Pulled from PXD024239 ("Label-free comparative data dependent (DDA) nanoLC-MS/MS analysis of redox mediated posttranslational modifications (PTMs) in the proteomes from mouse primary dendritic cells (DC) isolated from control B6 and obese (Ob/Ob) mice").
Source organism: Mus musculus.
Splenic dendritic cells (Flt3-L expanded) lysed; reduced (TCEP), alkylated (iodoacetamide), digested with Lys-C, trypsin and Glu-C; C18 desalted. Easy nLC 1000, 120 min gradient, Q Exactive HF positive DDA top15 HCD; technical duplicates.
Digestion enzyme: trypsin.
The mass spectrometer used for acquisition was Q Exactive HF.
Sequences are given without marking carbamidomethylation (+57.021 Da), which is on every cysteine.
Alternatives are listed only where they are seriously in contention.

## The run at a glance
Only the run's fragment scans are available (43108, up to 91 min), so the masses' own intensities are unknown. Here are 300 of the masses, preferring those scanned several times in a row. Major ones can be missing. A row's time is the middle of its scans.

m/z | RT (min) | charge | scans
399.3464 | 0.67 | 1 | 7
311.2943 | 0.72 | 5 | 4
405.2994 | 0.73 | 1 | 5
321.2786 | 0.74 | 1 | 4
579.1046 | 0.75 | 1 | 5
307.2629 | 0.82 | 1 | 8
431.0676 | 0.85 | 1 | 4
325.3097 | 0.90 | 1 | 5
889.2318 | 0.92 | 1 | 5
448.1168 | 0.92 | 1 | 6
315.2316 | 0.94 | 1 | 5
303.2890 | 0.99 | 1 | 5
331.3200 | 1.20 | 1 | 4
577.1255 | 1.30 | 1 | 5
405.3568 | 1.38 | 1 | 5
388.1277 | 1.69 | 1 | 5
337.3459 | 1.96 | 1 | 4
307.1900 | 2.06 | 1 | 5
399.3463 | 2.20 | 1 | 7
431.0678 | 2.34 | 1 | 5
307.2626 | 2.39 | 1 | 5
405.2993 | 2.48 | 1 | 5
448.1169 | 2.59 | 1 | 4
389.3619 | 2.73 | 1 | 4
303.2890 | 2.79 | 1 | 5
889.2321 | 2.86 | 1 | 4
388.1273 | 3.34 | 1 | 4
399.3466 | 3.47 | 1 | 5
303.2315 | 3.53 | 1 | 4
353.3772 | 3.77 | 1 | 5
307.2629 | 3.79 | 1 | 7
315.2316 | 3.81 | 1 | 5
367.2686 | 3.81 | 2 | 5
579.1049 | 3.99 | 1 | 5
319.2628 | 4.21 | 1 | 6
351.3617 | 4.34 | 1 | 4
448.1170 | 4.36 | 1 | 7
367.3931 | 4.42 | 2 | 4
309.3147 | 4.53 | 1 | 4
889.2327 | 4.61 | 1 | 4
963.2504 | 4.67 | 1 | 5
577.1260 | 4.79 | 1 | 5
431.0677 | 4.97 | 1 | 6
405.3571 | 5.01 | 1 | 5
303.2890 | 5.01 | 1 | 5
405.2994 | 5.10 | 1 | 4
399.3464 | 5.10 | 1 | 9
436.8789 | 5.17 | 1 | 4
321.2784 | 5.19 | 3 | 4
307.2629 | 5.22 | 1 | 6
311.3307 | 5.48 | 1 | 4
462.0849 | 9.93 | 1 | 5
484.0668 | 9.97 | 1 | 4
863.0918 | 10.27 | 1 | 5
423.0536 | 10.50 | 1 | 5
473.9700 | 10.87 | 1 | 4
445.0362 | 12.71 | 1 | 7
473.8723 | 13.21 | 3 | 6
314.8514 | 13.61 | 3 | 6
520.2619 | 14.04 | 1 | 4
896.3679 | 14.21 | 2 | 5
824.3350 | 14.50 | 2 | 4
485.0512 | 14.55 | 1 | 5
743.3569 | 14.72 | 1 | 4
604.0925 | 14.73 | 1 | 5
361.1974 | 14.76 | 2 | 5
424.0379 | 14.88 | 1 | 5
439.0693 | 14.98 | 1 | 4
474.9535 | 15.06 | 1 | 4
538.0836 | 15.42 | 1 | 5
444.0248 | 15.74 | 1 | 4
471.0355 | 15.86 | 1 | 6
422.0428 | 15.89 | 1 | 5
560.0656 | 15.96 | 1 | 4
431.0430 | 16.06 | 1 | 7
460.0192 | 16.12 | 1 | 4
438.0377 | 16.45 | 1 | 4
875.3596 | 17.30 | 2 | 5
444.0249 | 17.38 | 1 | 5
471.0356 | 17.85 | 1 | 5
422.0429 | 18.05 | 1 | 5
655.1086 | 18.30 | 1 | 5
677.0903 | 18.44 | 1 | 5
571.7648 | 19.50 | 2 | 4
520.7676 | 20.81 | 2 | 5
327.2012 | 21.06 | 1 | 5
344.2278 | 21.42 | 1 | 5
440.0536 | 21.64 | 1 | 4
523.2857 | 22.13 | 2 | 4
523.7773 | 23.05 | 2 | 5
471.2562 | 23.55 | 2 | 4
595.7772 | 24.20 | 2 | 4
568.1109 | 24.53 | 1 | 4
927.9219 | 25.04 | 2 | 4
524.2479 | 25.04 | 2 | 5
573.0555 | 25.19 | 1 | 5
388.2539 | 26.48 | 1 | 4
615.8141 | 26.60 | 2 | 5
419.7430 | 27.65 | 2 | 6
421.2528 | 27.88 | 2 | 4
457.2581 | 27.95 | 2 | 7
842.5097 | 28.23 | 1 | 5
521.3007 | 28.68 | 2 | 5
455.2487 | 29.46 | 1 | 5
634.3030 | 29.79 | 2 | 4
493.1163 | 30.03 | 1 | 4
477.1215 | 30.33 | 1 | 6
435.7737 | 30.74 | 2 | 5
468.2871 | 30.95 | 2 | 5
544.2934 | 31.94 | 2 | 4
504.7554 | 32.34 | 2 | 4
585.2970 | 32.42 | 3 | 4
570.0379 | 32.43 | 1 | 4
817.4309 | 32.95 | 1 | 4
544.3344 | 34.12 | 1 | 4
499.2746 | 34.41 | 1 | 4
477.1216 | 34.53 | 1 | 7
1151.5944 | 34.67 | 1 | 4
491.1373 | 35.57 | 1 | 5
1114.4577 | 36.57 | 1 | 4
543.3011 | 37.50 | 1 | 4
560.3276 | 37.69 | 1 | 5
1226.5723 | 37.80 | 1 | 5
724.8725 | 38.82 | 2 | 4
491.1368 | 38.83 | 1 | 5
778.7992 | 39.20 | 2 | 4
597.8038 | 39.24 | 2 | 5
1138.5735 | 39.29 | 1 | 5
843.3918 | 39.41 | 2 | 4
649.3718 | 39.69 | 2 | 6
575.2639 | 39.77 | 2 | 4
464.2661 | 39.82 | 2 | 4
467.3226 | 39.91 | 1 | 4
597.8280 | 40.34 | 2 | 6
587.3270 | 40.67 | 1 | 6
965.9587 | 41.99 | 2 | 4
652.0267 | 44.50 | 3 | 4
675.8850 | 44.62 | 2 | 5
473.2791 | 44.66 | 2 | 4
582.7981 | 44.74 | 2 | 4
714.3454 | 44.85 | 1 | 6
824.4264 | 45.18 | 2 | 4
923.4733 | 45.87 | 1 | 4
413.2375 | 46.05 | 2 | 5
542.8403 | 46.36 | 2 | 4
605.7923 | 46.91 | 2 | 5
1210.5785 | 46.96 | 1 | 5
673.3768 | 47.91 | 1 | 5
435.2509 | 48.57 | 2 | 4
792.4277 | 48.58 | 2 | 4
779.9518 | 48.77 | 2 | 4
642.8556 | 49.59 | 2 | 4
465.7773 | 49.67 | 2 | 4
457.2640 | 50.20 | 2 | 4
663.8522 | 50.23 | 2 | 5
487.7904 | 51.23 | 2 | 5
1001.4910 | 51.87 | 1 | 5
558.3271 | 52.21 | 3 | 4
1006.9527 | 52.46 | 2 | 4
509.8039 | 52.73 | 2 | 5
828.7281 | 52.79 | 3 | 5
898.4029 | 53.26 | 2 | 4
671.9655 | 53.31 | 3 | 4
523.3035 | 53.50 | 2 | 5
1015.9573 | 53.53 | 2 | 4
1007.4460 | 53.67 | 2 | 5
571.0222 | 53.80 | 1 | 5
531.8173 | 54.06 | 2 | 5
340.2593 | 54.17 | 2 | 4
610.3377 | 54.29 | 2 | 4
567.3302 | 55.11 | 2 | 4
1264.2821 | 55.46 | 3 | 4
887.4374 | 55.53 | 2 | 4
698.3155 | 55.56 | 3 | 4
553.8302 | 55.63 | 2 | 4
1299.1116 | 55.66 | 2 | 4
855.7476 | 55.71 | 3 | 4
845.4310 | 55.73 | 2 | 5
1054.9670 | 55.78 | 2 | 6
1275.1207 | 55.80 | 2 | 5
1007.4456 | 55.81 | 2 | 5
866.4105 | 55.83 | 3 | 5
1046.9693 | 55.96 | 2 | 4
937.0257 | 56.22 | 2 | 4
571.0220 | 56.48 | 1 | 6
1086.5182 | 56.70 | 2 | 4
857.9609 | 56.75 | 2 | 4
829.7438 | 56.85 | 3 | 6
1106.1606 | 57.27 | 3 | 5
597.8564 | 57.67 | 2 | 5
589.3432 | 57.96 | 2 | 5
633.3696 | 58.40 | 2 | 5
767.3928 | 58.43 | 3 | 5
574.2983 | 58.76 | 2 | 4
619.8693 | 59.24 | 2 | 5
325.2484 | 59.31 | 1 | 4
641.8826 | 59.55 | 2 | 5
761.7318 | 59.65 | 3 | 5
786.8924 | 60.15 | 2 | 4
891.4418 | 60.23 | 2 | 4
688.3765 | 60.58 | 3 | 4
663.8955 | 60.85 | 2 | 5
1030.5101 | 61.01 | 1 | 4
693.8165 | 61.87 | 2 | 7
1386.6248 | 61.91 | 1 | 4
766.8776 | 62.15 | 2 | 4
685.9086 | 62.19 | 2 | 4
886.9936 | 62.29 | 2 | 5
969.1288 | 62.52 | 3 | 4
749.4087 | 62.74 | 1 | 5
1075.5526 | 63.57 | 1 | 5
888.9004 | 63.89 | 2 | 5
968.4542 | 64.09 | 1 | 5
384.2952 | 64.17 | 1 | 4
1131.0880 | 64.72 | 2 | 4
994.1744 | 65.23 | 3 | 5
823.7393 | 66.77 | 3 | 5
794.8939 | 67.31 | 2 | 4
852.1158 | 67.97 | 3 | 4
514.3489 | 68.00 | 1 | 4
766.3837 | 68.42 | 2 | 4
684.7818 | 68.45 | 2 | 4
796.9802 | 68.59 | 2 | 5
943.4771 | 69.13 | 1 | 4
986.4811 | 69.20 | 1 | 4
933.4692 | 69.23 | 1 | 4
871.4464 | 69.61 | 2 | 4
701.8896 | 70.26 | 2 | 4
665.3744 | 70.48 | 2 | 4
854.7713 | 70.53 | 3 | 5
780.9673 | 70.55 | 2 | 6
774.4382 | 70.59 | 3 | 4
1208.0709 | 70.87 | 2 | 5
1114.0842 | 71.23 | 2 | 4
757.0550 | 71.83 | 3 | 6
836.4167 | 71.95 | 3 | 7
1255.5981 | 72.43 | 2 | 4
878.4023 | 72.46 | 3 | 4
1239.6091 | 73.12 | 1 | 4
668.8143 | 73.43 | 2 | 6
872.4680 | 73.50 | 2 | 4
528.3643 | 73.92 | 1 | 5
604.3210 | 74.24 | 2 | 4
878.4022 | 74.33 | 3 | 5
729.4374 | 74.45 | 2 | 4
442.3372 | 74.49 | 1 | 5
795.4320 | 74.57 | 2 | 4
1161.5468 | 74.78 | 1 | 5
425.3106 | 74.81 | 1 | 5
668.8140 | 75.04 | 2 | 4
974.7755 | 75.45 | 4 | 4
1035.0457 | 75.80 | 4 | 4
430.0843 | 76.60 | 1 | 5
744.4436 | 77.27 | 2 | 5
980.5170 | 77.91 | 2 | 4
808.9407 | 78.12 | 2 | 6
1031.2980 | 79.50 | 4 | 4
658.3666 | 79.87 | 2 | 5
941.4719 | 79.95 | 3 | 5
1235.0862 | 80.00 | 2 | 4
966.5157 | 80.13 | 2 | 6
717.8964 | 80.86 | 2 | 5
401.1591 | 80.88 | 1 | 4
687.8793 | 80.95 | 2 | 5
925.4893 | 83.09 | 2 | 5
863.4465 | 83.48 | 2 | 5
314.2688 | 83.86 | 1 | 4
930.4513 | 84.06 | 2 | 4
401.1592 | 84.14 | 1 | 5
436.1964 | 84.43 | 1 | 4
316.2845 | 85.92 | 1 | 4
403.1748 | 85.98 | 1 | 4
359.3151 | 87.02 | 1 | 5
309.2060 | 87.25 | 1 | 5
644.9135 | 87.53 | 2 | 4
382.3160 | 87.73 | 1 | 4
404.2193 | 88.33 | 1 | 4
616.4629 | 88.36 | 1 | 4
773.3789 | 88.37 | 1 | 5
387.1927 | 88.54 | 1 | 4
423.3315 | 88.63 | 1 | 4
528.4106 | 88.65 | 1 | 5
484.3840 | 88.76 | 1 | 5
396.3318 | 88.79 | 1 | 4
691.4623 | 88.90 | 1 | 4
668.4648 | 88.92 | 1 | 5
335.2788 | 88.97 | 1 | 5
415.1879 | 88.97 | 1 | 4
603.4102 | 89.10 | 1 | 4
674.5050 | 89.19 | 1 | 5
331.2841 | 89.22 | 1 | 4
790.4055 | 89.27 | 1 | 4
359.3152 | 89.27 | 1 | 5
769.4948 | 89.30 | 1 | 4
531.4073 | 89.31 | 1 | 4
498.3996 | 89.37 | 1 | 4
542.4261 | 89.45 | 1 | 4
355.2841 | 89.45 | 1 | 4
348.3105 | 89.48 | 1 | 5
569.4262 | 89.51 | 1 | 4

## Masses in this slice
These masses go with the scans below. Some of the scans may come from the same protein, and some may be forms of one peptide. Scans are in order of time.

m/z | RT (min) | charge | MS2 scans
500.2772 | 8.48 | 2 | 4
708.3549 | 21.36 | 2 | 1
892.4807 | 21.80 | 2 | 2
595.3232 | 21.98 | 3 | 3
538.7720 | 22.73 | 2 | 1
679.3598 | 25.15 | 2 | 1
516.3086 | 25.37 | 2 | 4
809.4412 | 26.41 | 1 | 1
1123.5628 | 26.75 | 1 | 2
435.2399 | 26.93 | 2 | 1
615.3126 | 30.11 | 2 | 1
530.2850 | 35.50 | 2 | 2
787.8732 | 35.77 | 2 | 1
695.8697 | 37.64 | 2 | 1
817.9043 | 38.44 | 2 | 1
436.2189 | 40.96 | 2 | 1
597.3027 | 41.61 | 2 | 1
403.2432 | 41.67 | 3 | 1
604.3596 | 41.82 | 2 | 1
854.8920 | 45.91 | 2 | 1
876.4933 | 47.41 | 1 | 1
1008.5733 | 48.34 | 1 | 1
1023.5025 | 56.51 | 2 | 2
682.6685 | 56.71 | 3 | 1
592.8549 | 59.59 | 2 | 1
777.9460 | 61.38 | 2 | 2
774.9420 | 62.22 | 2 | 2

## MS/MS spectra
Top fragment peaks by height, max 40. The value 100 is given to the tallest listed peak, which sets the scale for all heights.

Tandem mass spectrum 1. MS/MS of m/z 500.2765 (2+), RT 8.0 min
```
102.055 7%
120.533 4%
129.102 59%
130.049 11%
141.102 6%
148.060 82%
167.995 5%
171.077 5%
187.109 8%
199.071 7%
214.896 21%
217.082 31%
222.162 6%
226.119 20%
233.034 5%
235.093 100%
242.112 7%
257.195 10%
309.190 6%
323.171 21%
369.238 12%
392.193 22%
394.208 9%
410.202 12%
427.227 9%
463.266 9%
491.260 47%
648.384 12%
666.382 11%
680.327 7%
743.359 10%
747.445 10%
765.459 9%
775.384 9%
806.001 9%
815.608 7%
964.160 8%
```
Peak identities:
102.06	immonium E
130.05	y1-H2O
148.06	y1
187.11	SV internal
217.08	y2-H2O
226.12	PAG internal
235.09	y2
242.11	GPS internal
257.20	b2
323.17	PAGP internal
410.20	PAGPS internal
427.23	y9-H2O++
648.38	b7-H2O
666.38	b7
743.36	y8
747.45	b8-H2O
765.46	b8
Candidate sequences:
1) KKPAGPSVSE (likely)
Source protein: Histone H1.1 (H1-1, P43275), if the peptide is right

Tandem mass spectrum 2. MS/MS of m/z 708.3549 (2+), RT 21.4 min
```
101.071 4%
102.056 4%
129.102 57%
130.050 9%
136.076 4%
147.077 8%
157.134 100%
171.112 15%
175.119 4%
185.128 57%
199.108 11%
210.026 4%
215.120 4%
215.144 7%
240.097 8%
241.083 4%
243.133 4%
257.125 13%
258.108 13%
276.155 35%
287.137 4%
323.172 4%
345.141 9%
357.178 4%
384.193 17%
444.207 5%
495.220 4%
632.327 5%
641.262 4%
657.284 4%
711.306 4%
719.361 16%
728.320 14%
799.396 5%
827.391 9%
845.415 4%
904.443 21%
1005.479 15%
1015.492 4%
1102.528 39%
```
Peak identities:
101.07	immonium Q
102.06	immonium E
130.05	y1-H2O
157.13	a2
171.11	AV internal
185.13	b2
199.11	PT internal
240.10	GEA-H2O internal
243.13	LE internal
258.11	GEA internal
276.16	y2
287.14	TGQ internal
345.14	SGEA internal
357.18	GEAV internal
444.21	y9-NH3++
632.33	y6
719.36	y7
904.44	y9
1005.48	y10
1102.53	y11
Candidate sequences:
1) ALEPTGQSGEAVKE (near certain)
Source protein: Negative elongation factor B (Nelfb, Q8C4Y3)

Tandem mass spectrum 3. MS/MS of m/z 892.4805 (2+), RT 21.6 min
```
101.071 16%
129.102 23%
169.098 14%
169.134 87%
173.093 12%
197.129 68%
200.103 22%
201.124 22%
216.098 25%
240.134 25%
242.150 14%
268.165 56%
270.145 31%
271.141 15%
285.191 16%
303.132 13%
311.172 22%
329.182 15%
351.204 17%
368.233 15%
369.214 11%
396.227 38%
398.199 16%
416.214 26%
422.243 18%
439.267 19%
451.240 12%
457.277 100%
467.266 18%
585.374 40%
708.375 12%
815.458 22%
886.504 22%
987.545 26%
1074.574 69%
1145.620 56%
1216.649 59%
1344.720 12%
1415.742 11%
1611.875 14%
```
Peak identities:
101.07	immonium Q
129.10	y1-H2O
169.10	AP internal
169.13	PV-CO internal
173.09	b2
197.13	PV internal
200.10	AQ internal
201.12	y2-NH3
240.13	PAA internal
242.15	a3
268.17	APV internal
270.15	b3
271.14	AQA internal
311.17	PAAA internal
351.20	b4-H2O
368.23	KPAA internal
369.21	b4
396.23	PVAQ internal
422.24	b5-H2O
457.28	y5
467.27	PVAQA internal
585.37	y6
708.38	y15++
815.46	y8
886.50	y9
987.55	y10
1074.57	y11
1145.62	y12
1216.65	y13
1344.72	y14
1415.74	y15
1611.88	y17
Candidate sequences:
1) TAPVAQAASTATEKPAAAK (near certain)
Source protein: Histone H1.1 (H1-1, P43275)

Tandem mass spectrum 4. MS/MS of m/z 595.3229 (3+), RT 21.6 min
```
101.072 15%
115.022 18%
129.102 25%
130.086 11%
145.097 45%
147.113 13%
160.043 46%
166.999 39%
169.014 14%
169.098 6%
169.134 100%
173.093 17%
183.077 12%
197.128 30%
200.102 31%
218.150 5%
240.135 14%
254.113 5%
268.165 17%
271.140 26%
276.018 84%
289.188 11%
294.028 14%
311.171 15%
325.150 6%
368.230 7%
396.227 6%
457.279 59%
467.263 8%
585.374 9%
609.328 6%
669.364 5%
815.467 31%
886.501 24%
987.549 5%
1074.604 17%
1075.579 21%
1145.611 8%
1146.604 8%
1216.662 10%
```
Same neutral mass as scan 3, in a different charge state and at about the same time. Recurring here: that scan's b2, y5, y6, y8, y9, y10, y12 and y13.
Peak identities:
101.07	immonium Q
129.10	y1-H2O
130.09	y1-NH3
145.10	y3++
147.11	y1
173.09	b2
218.15	y2
240.14	PAA internal
268.17	APV internal
271.14	AQA internal
289.19	y3
311.17	PAAA internal
368.23	KPAA internal
396.23	PVAQ internal
457.28	y5
467.26	PVAQA internal
585.37	y6
815.47	y8
886.50	y9
987.55	y10
1145.61	y12
1216.66	y13
Candidate sequences:
1) TAPVAQAASTATEKPAAAK (near certain)
Source protein: Histone H1.1 (H1-1, P43275)

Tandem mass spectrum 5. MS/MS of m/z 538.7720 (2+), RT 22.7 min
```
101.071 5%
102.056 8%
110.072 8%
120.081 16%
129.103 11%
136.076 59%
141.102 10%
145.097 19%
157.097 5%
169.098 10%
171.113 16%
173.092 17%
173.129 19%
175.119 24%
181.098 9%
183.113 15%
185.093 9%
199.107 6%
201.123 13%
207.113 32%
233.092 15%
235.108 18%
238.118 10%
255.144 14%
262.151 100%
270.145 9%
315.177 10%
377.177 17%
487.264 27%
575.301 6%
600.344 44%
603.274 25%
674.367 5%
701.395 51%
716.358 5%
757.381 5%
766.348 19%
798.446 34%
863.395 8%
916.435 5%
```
Peak identities:
101.07	immonium Q
136.08	immonium Y
175.12	y1
255.14	y2-NH3
487.26	y4
600.34	y5
701.40	y6
798.45	y7
Candidate sequences:
1) YDPTLSQPR (near certain)
Source protein: Serine/threonine-protein phosphatase 4 regulatory subunit 3A (Ppp4r3a, Q6P2K6)

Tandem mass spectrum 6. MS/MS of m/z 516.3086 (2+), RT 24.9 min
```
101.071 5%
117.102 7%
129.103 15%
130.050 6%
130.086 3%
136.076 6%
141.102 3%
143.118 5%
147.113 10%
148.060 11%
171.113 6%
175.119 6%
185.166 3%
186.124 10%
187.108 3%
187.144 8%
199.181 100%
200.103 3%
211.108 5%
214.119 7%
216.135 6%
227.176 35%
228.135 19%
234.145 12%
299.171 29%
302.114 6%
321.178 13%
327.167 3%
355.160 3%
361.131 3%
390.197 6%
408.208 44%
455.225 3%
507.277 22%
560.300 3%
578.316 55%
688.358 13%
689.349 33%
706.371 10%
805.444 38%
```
Peak identities:
101.07	immonium Q
129.10	y1-H2O
130.09	y1-NH3
143.12	AV-CO internal
147.11	y1
171.11	AV internal
187.11	VS internal
199.18	a2
200.10	QA internal
216.14	y2-H2O
227.18	b2
228.14	VQ internal
234.15	y2
299.17	VQA internal
321.18	y3
390.20	y4-H2O
408.21	y4
507.28	y5
560.30	y6-H2O
578.32	y6
688.36	y7-H2O
689.35	y7-NH3
706.37	y7
805.44	y8
Candidate sequences:
1) LIVQAVSSSK (near certain)
Source protein: Histone H1.1 (H1-1, P43275)

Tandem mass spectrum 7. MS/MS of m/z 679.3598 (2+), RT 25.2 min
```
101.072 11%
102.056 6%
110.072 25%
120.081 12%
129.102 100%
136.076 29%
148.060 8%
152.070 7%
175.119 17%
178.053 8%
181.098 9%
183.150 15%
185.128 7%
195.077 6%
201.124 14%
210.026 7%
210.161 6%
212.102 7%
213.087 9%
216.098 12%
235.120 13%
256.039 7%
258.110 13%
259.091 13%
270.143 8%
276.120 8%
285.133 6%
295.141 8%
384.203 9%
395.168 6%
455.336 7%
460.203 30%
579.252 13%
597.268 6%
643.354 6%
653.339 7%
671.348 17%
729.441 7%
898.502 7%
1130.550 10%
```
Peak identities:
101.07	immonium Q
102.06	immonium E
110.07	immonium H
120.08	immonium F
148.06	y1
210.16	b2-H2O
258.11	y2-H2O
259.09	y2-NH3
276.12	y2
384.20	VFH internal
460.20	y4
579.25	y5-H2O
597.27	y5
1130.55	y10
Candidate sequences:
1) KVTSVVFHPSQE (very likely)
Source protein: Pre-mRNA-processing factor 19 (Prpf19, Q99KP6)

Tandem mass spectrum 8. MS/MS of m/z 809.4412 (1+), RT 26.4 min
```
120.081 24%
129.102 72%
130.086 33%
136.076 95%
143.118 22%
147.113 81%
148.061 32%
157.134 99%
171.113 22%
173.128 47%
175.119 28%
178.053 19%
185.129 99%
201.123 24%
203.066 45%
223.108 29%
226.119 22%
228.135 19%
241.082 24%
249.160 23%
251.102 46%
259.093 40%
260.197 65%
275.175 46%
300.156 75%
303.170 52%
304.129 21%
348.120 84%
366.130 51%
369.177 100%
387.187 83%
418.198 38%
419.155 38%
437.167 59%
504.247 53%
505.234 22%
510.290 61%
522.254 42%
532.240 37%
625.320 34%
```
Peak identities:
129.10	y1-H2O
136.08	immonium Y
147.11	y1
201.12	a2
260.20	y2
369.18	b4-H2O
387.19	b4
532.24	b5-H2O
Candidate sequences:
1) EVSAYIK (very likely)
2) EVASYIK (long shot)
The peaks leave doubt about the order of one residue pair.
Source protein: Elongation factor 1-alpha 2 (Eef1a2, P62631)

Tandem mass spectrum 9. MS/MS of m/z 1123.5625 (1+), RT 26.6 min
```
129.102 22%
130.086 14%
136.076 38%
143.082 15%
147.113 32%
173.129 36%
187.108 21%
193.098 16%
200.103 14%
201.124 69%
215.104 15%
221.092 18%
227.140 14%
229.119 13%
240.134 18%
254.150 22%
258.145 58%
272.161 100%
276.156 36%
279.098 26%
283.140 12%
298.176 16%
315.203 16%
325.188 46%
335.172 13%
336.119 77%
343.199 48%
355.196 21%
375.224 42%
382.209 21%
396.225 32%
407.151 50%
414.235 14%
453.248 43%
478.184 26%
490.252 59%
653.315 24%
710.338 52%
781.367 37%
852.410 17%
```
Peak identities:
129.10	y1-H2O
136.08	immonium Y
143.08	AA internal
147.11	y1
173.13	a2
187.11	DV-CO internal
193.10	GY-CO internal
200.10	AAG internal
201.12	b2
215.10	DV internal
221.09	GY internal
229.12	VE internal
258.15	y2-H2O
272.16	b3
276.16	y2
279.10	YD internal
315.20	a4
336.12	GYD internal
343.20	b4
375.22	y3
396.23	b5-H2O
414.24	b5
453.25	b6-H2O
490.25	y4
653.32	y5
710.34	y6
781.37	y7
852.41	y8
Candidate sequences:
1) SLAAAGYDVEK (near certain)
Source protein: Histone H1.1 (H1-1, P43275)

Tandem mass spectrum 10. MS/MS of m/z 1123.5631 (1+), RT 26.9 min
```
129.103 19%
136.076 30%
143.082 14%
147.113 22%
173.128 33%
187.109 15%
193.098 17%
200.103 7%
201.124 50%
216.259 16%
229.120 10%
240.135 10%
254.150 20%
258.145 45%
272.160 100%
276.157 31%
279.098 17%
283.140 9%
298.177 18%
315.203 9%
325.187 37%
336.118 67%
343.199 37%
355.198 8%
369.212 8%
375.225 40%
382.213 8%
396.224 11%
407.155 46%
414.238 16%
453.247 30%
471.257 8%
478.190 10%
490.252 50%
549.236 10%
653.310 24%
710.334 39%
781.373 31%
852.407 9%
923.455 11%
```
The same precursor as scan 9 and at about the same time. Recurring here: that scan's y1, y2, y3, y4, y5, y6, y7 and y8.
Peak identities:
129.10	y1-H2O
136.08	immonium Y
143.08	AA internal
147.11	y1
173.13	a2
200.10	AAG internal
201.12	b2
229.12	VE internal
258.15	y2-H2O
272.16	b3
276.16	y2
279.10	YD internal
315.20	a4
336.12	GYD internal
343.20	b4
375.23	y3
396.22	b5-H2O
407.16	AGYD internal
414.24	b5
453.25	b6-H2O
471.26	b6
490.25	y4
653.31	y5
710.33	y6
781.37	y7
852.41	y8
923.46	y9
Candidate sequences:
1) SLAAAGYDVEK (near certain)
Source protein: Histone H1.1 (H1-1, P43275)

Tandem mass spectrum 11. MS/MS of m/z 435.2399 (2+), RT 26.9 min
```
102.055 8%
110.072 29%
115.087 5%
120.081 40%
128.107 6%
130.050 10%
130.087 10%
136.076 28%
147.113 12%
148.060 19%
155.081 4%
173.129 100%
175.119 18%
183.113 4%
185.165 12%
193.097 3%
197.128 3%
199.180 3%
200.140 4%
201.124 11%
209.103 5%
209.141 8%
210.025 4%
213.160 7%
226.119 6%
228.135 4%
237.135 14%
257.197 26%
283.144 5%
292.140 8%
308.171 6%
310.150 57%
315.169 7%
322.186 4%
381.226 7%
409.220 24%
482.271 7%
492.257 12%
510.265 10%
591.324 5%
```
Peak identities:
102.06	immonium E
110.07	immonium H
130.05	y1-H2O
148.06	y1
173.13	a2
183.11	b2-H2O
201.12	b2
292.14	TAH-H2O internal
308.17	AHV internal
310.15	TAH internal
409.22	TAHV internal
482.27	a5
492.26	b5-H2O
510.27	b5
591.32	b6-H2O
Candidate sequences:
1) SLTAHVIE (long shot)
Source protein: Serine/threonine-protein phosphatase 4 regulatory subunit 3A (Ppp4r3a, Q6P2K6), if the peptide is right

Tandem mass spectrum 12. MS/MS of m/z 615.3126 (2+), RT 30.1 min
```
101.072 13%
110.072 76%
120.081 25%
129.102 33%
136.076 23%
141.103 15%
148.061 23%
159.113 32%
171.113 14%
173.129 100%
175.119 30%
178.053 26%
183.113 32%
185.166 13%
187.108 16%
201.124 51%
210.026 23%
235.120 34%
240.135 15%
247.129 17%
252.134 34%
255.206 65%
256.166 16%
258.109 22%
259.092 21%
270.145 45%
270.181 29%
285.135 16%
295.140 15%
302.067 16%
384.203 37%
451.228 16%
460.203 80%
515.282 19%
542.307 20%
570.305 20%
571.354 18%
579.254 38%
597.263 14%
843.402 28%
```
Compared with scan 7, this peptide measures about 128.09 Da lighter. Recurring here: scan 7's y1, y4 and y5.
Peak identities:
101.07	immonium Q
110.07	immonium H
120.08	immonium F
148.06	y1
159.11	SV-CO internal
173.13	a2
183.11	b2-H2O
187.11	SV internal
201.12	b2
235.12	HP internal
258.11	y2-H2O
259.09	y2-NH3
270.15	b3-H2O
285.14	FH internal
384.20	VFH internal
460.20	y4
579.25	y5-H2O
597.26	y5
843.40	y7
Candidate sequences:
1) VTSVVFHPSQE (near certain)
Source protein: Pre-mRNA-processing factor 19 (Prpf19, Q99KP6)

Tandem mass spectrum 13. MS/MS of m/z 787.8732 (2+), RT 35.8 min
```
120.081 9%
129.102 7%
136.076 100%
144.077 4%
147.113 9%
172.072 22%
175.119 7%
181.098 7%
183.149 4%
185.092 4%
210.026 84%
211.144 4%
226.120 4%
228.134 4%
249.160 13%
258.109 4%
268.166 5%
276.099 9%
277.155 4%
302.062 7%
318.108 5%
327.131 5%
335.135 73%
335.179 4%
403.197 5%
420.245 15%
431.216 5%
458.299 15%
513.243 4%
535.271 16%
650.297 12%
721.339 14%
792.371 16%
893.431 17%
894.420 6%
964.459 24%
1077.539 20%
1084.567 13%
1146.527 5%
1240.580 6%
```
Peak identities:
129.10	y1-H2O
136.08	immonium Y
144.08	a2
147.11	y1
172.07	b2
249.16	YL-CO internal
258.11	AAD internal
277.16	YL internal
318.11	b3-NH3
327.13	YY internal
335.14	b3
420.25	y4
535.27	y5
650.30	y6
721.34	y7
792.37	y8
893.43	y9
964.46	y10
1077.54	y11
Candidate sequences:
1) NGYYLATAADDSSVK (near certain)
Source protein: Pre-mRNA-processing factor 19 (Prpf19, Q99KP6)

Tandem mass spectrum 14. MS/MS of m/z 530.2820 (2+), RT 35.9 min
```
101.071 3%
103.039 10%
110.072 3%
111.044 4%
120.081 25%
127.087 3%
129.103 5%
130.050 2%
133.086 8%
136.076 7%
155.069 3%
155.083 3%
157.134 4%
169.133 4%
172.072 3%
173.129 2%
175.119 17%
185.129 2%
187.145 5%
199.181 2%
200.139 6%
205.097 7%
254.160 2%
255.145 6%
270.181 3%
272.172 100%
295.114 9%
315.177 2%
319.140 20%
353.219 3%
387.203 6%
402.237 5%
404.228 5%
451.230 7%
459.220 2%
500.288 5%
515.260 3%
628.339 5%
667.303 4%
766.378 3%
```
Peak identities:
120.08	immonium F
157.13	IA-CO internal
172.07	GN internal
175.12	y1
185.13	IA internal
205.10	b2
254.16	y2-H2O
255.15	y2-NH3
272.17	y2
319.14	b3
387.20	y3
515.26	y5
628.34	y6
Candidate sequences:
1) FGNLIAGDPR (near certain)
Source protein: AP-2 complex subunit alpha-1 (Ap2a1, P17426) (or a close relative)

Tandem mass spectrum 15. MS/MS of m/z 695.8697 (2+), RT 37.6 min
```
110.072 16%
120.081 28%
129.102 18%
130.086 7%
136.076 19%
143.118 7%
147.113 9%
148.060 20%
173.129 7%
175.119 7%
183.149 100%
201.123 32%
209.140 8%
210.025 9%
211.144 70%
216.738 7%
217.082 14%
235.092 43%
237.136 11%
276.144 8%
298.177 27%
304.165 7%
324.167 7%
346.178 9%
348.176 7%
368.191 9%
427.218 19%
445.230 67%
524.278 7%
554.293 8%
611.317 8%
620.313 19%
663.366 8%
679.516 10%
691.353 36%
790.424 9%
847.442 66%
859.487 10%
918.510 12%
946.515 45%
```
Peak identities:
110.07	immonium H
148.06	y1
173.13	LS-CO internal
183.15	PL-CO internal
201.12	LS internal
209.14	a2
211.14	PL internal
217.08	y2-H2O
235.09	y2
237.14	b2
298.18	PLS internal
324.17	b3
346.18	b8++
348.18	y3
368.19	PAGAA internal
427.22	y4-H2O
445.23	y4
620.31	b7
691.35	b8
790.42	b9
847.44	b10
918.51	a11
946.52	b11
Candidate sequences:
1) HVSPAGAAVGVPLSE (near certain)
Source protein: Bifunctional purine biosynthesis protein ATIC (Atic, Q9CWJ9)

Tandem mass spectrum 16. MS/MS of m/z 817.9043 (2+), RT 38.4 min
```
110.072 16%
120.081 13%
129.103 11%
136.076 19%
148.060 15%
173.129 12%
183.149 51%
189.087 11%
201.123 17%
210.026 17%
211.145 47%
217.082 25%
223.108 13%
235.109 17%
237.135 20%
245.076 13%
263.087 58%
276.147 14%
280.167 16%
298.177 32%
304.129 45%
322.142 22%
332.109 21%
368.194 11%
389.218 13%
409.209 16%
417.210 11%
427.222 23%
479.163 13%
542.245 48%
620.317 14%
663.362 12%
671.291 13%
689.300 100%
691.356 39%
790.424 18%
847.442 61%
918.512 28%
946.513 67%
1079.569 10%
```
Relative to scan 15, this peptide measures about 244.07 Da heavier. The peaks in common include that scan's b2, b7, b8, b9, b10, b11 and y1. Shifted by that mass: scan 15's y2 to 479.16 (y4 here), y4 to 689.30 (y6 here).
Peak identities:
110.07	immonium H
148.06	y1
173.13	LS-CO internal
183.15	PL-CO internal
189.09	SE-CO internal
201.12	LS internal
211.15	PL internal
217.08	SE internal
237.14	b2
245.08	y2-H2O
263.09	y2
280.17	PLS-H2O internal
298.18	PLS internal
332.11	SED internal
368.19	PAGAA internal
427.22	PLSE internal
479.16	y4
542.25	PLSED internal
620.32	b7
663.36	a8
671.29	y6-H2O
689.30	y6
691.36	b8
790.42	b9
847.44	b10
918.51	a11
946.51	b11
Candidate sequences:
1) HVSPAGAAVGVPLSEDE (near certain)
Source protein: Bifunctional purine biosynthesis protein ATIC (Atic, Q9CWJ9)

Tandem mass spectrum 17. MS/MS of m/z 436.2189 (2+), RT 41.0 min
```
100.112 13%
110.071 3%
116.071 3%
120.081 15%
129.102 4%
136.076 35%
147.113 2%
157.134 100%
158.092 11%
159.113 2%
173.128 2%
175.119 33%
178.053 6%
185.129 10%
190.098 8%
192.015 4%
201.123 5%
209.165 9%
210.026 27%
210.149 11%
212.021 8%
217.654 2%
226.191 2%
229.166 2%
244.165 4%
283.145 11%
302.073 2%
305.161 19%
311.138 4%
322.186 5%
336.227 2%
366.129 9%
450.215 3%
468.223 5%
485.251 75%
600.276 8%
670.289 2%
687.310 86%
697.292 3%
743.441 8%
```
Peak identities:
120.08	immonium F
136.08	immonium Y
157.13	a2
158.09	y1-NH3
173.13	IS-CO internal
175.12	y1
185.13	b2
201.12	IS internal
244.17	a3
283.15	YF-CO internal
305.16	y2-NH3
311.14	YF internal
322.19	y2
366.13	SDY internal
468.22	y3-NH3
485.25	y3
600.28	y4
670.29	y5-NH3
687.31	y5
Candidate sequences:
1) AISDYFR (near certain)
Source protein: Bifunctional purine biosynthesis protein ATIC (Atic, Q9CWJ9)

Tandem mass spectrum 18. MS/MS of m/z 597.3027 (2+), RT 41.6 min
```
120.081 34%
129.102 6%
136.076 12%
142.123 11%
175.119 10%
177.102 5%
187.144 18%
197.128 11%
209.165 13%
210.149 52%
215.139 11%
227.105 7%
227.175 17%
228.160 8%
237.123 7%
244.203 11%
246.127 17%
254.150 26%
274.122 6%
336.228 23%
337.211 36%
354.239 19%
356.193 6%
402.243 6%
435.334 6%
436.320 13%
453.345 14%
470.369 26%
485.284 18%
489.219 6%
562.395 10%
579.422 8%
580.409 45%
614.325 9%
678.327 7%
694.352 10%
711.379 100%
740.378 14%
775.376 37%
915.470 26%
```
Peak identities:
120.08	immonium F
175.12	y1
187.14	a2
197.13	b2-H2O
215.14	b2
254.15	b3-H2O
402.24	y4
485.28	y5-CH4SO
614.33	y6-CH4SO
678.33	y6
711.38	y7-CH4SO
775.38	y7
915.47	y9-CH4SO
Candidate sequences:
1) LTGFPEM[Oxidation]LGGR (near certain)
Source protein: Bifunctional purine biosynthesis protein ATIC (Atic, Q9CWJ9)

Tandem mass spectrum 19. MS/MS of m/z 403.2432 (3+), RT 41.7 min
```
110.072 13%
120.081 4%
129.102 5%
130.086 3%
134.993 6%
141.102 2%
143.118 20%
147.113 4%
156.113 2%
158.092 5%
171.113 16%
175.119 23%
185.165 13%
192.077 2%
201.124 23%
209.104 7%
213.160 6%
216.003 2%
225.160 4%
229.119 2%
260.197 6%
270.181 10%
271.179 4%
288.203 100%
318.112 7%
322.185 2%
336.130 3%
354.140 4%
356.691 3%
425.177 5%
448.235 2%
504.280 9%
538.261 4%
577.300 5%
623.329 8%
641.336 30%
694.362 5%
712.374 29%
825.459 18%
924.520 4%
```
Peak identities:
110.07	immonium H
143.12	a2
158.09	y1-NH3
171.11	b2
175.12	y1
185.17	IV-CO internal
201.12	DL-CO internal
209.10	AH internal
213.16	IV internal
229.12	DL internal
270.18	GIV internal
271.18	y2-NH3
288.20	y2
322.19	LAH internal
336.13	HTD-H2O internal
354.14	HTD internal
356.69	y6++
425.18	AHTD internal
504.28	y4
623.33	y5-H2O
641.34	y5
694.36	y6-H2O
712.37	y6
825.46	y7
924.52	y8
Candidate sequences:
1) LGIVLAHTDLR (near certain)
Source protein: Bifunctional purine biosynthesis protein ATIC (Atic, Q9CWJ9)

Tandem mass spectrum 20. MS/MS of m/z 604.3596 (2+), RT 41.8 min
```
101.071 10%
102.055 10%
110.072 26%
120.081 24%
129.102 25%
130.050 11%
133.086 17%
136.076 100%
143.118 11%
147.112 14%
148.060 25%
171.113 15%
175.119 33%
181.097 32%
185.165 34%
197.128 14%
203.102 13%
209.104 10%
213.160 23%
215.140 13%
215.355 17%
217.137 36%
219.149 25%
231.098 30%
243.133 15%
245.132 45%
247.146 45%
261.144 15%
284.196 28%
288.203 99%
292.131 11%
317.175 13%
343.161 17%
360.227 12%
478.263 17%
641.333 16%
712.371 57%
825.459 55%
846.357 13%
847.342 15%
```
Same neutral mass as scan 19, in a different charge state and at about the same time. Recurring here: that scan's b2, y1, y2, y5, y6 and y7.
Peak identities:
110.07	immonium H
143.12	a2
171.11	b2
175.12	y1
284.20	b3
288.20	y2
641.33	y5
712.37	y6
825.46	y7
Candidate sequences:
1) LGIVLAHTDLR (near certain)
Source protein: Bifunctional purine biosynthesis protein ATIC (Atic, Q9CWJ9)

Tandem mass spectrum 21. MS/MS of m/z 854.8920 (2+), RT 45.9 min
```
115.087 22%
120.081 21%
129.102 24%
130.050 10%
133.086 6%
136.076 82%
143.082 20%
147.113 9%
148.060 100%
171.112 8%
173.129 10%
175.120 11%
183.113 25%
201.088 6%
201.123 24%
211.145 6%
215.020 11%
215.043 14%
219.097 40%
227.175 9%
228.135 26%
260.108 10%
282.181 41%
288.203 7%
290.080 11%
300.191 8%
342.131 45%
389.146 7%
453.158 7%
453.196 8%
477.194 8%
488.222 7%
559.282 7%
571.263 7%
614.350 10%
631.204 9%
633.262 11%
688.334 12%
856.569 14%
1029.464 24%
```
Peak identities:
115.09	AA-CO internal
130.05	y1-H2O
136.08	immonium Y
143.08	AA internal
148.06	y1
171.11	VA internal
173.13	a2
183.11	b2-H2O
201.09	y2-H2O
201.12	b2
219.10	y2
228.14	AGV internal
260.11	VC internal
282.18	b3-H2O
290.08	CE internal
300.19	b3
342.13	PED internal
389.15	VCE internal
688.33	b6
1029.46	b9
Candidate sequences:
1) VTVVCEPEDYAGVAAE (very likely)
Source protein: Bifunctional purine biosynthesis protein ATIC (Atic, Q9CWJ9)

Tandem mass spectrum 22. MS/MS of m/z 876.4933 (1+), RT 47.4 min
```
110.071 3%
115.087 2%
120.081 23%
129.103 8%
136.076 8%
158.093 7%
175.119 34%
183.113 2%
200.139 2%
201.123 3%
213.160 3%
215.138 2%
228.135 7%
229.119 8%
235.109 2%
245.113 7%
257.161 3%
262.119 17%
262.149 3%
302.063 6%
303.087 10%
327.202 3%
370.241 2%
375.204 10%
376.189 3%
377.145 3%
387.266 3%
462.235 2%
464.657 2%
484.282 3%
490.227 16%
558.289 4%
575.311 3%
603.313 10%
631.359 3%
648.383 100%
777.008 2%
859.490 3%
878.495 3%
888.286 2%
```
Peak identities:
120.08	immonium F
175.12	y1
200.14	NL-CO internal
201.12	a2
213.16	LV internal
228.14	NL internal
229.12	b2
262.12	FN internal
327.20	NLV internal
375.20	FNL internal
376.19	b3
377.15	DFN internal
387.27	y3
462.24	a4
484.28	y4-NH3
490.23	b4
603.31	b5
631.36	y5-NH3
648.38	y5
Candidate sequences:
1) LDFNLVR (near certain)
Source protein: Bifunctional purine biosynthesis protein ATIC (Atic, Q9CWJ9)

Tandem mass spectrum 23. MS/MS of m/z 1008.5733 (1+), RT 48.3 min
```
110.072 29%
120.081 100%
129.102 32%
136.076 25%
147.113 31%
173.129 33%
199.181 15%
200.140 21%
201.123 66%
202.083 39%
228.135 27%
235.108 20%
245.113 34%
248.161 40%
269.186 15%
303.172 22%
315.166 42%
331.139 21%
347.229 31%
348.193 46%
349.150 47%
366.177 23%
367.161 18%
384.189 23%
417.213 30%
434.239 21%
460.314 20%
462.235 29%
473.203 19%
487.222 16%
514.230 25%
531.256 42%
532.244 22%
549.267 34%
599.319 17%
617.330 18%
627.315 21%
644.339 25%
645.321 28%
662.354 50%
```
Peak identities:
120.08	immonium F
129.10	y1-H2O
147.11	y1
173.13	a2
200.14	NI-CO internal
201.12	b2
202.08	SN internal
228.14	NI internal
235.11	FS internal
248.16	y2
315.17	SNI internal
331.14	FSN-H2O internal
347.23	y3
348.19	b3
349.15	FSN internal
417.21	b4-H2O
460.31	y4
462.24	LFSN internal
531.26	b5-H2O
532.24	b5-NH3
549.27	b5
644.34	b6-H2O
645.32	b6-NH3
662.35	b6
Candidate sequences:
1) SLFSNIVTK (near certain)
Source protein: Bifunctional purine biosynthesis protein ATIC (Atic, Q9CWJ9)

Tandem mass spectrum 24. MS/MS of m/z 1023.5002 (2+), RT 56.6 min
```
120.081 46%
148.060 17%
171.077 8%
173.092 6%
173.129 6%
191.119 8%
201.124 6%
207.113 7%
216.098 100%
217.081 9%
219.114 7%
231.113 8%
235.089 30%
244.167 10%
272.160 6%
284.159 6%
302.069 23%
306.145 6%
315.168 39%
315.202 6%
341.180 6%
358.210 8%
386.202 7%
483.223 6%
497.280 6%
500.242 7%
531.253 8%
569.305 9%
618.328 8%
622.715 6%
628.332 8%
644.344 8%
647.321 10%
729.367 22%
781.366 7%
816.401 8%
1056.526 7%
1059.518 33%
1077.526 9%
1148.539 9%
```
Peak identities:
120.08	immonium F
148.06	y1
173.13	SI-CO internal
191.12	AF-CO internal
201.12	SI internal
216.10	b2
217.08	y2-H2O
219.11	AF internal
235.09	y2
272.16	SIA internal
306.15	AFS internal
315.17	b3
358.21	a4
386.20	b4
483.22	b5-NH3
500.24	b5
647.32	b6
Candidate sequences:
1) TNVANFPGHSGPITSIAFSE (very likely)
Source protein: Pre-mRNA-processing factor 19 (Prpf19, Q99KP6)

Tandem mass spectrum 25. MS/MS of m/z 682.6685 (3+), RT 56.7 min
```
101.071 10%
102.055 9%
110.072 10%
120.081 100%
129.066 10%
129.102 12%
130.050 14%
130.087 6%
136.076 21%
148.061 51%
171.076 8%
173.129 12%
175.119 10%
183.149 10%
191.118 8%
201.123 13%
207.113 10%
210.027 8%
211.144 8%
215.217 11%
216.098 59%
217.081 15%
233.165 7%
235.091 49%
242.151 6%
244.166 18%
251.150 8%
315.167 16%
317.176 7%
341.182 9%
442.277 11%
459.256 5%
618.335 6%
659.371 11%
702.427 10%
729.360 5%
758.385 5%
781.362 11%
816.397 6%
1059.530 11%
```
Same neutral mass as scan 24, at another charge and at about the same time. Recurring here: that scan's b2, b3, y1 and y2.
Peak identities:
102.06	immonium E
110.07	immonium H
120.08	immonium F
130.05	y1-H2O
148.06	y1
173.13	SI-CO internal
183.15	PI-CO internal
201.12	SI internal
211.14	PI internal
216.10	b2
217.08	y2-H2O
235.09	y2
315.17	b3
Candidate sequences:
1) TNVANFPGHSGPITSIAFSE (toss-up)
Source protein: Pre-mRNA-processing factor 19 (Prpf19, Q99KP6), if the peptide is right

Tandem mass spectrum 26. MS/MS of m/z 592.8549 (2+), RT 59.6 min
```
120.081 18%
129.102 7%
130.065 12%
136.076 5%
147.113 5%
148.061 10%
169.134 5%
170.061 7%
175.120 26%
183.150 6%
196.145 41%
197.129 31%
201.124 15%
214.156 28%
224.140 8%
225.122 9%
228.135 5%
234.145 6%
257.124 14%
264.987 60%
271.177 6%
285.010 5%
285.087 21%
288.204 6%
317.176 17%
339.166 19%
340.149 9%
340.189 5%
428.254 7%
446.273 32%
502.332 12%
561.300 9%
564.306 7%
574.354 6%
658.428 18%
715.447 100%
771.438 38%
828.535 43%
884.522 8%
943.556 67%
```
Peak identities:
175.12	y1
201.12	VT internal
214.16	a2
224.14	b2-H2O
225.12	b2-NH3
228.14	IGG internal
271.18	y2-NH3
288.20	y2
339.17	b3-H2O
340.15	b3-NH3
502.33	y4
658.43	y6
715.45	y7
828.54	y8
943.56	y9
Candidate sequences:
1) QIDIGGVTLLR (near certain)
Source protein: Bifunctional purine biosynthesis protein ATIC (Atic, Q9CWJ9)

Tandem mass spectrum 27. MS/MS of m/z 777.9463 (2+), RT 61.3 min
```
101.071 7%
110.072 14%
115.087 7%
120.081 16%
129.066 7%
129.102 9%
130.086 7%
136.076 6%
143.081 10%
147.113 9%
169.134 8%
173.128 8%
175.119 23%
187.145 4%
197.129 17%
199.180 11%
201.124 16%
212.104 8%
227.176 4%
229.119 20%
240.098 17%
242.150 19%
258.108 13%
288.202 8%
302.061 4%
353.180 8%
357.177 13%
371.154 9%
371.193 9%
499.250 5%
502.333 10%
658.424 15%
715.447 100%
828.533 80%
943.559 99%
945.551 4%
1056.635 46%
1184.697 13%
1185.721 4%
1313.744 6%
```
Relative to scan 26, this peptide measures about 370.18 Da heavier. The peaks in common include scan 26's y1, y2, y4, y6, y7, y8 and y9.
Peak identities:
101.07	immonium Q
115.09	a2
143.08	b2
173.13	VT-CO internal
175.12	y1
199.18	LL-CO internal
201.12	VT internal
227.18	LL internal
229.12	VE internal
240.10	EQ-H2O internal
242.15	b3
258.11	EQ internal
288.20	y2
353.18	b4-H2O
357.18	VEQ internal
371.19	b4
499.25	b5
502.33	y4
658.42	y6
715.45	y7
828.53	y8
943.56	y9
1056.64	y10
1184.70	y11
1313.74	y12
Candidate sequences:
1) AAVEQIDIGGVTLLR (near certain)
Source protein: Bifunctional purine biosynthesis protein ATIC (Atic, Q9CWJ9)

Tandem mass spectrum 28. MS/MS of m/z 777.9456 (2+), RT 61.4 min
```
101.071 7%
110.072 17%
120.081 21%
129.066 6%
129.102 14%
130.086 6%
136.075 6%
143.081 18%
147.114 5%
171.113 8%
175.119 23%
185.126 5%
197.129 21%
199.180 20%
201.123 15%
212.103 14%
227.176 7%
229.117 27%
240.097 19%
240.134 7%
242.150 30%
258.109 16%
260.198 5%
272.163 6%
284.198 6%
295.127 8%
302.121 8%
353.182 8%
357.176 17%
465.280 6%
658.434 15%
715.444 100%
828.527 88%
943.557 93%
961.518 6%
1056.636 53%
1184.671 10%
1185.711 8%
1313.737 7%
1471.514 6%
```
The same precursor as scan 27 and at about the same time. Shared peaks include scan 27's b2, b3, y1, y7, y8, y9, y10 and y12.
Peak identities:
101.07	immonium Q
143.08	b2
171.11	AV internal
175.12	y1
199.18	LL-CO internal
201.12	VT internal
227.18	LL internal
229.12	VE internal
240.10	EQ-H2O internal
242.15	b3
258.11	EQ internal
353.18	b4-H2O
357.18	VEQ internal
715.44	y7
828.53	y8
943.56	y9
1056.64	y10
1313.74	y12
Candidate sequences:
1) AAVEQIDIGGVTLLR (near certain)
Source protein: Bifunctional purine biosynthesis protein ATIC (Atic, Q9CWJ9)

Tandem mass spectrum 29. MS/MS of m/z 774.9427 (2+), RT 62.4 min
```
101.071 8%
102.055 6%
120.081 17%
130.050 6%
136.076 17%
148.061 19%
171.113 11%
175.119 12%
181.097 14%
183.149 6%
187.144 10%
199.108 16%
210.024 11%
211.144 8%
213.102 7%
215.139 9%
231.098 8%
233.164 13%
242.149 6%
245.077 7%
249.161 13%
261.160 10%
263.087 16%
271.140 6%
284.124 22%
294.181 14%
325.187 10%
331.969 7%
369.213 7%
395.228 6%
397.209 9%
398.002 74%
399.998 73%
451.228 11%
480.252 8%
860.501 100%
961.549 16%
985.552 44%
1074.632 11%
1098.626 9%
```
Peak identities:
136.08	immonium Y
175.12	y1
242.15	AVA internal
249.16	a2
480.25	y4
860.50	y8
961.55	y9
1074.63	y10
Candidate sequences:
1) LYPTLTPLAVAYAR (very likely)
Source protein: Bifunctional purine biosynthesis protein ATIC (Atic, Q9CWJ9)

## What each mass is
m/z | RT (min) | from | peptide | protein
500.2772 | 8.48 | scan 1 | KKPAGPSVSE (uncertain) | H1-1, if the peptide is right
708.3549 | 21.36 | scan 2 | ALEPTGQSGEAVKE | Nelfb
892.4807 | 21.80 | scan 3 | TAPVAQAASTATEKPAAAK | H1-1
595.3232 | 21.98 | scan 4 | TAPVAQAASTATEKPAAAK | H1-1
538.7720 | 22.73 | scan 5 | YDPTLSQPR | Ppp4r3a
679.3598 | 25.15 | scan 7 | KVTSVVFHPSQE | Prpf19
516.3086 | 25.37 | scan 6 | LIVQAVSSSK | H1-1
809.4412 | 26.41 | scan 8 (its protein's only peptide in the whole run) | EVSAYIK | Eef1a2 (rests on one peptide)
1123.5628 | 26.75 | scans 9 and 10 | SLAAAGYDVEK | H1-1
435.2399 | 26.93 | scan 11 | SLTAHVIE (only a guess) | Ppp4r3a, if the peptide is right
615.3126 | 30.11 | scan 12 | VTSVVFHPSQE | Prpf19
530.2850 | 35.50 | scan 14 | FGNLIAGDPR | Ap2a1 (or a close relative)
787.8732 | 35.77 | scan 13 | NGYYLATAADDSSVK | Prpf19
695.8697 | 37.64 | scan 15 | HVSPAGAAVGVPLSE | Atic
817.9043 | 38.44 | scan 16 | HVSPAGAAVGVPLSEDE | Atic
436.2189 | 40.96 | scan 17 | AISDYFR | Atic
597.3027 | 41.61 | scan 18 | LTGFPEM[Oxidation]LGGR | Atic
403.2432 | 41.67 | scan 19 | LGIVLAHTDLR | Atic
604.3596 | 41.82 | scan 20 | LGIVLAHTDLR | Atic
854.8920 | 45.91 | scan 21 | VTVVCEPEDYAGVAAE | Atic
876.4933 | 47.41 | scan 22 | LDFNLVR | Atic
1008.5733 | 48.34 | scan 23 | SLFSNIVTK | Atic
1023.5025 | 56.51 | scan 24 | TNVANFPGHSGPITSIAFSE | Prpf19
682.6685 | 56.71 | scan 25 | TNVANFPGHSGPITSIAFSE (uncertain) | Prpf19, if the peptide is right
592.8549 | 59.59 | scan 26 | QIDIGGVTLLR | Atic
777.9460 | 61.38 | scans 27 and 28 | AAVEQIDIGGVTLLR | Atic
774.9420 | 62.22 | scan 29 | LYPTLTPLAVAYAR | Atic

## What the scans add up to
- Scans 3, 4, 6, 9 and 10: 3 peptides of Histone H1.1 (H1-1, P43275). These scans cover residues 4-22, 45-54 and 67-77 of its 213 residues. Scan 1 may belong here too.
- Scans 7, 12, 13 and 24: 4 peptides of Pre-mRNA-processing factor 19 (Prpf19, Q99KP6). These scans cover residues 266-277 and 383-417 of its 504 residues. Scan 25 may belong here too.
- Scans 15, 16, 17, 18, 19, 20, 21, 22, 23, 26, 27, 28 and 29: 11 peptides of Bifunctional purine biosynthesis protein ATIC (Atic, Q9CWJ9). These scans cover residues 54-64, 91-97, 119-133, 142-157, 188-194, 267-283, 292-305, 398-406 and 578-588 of its 592 residues.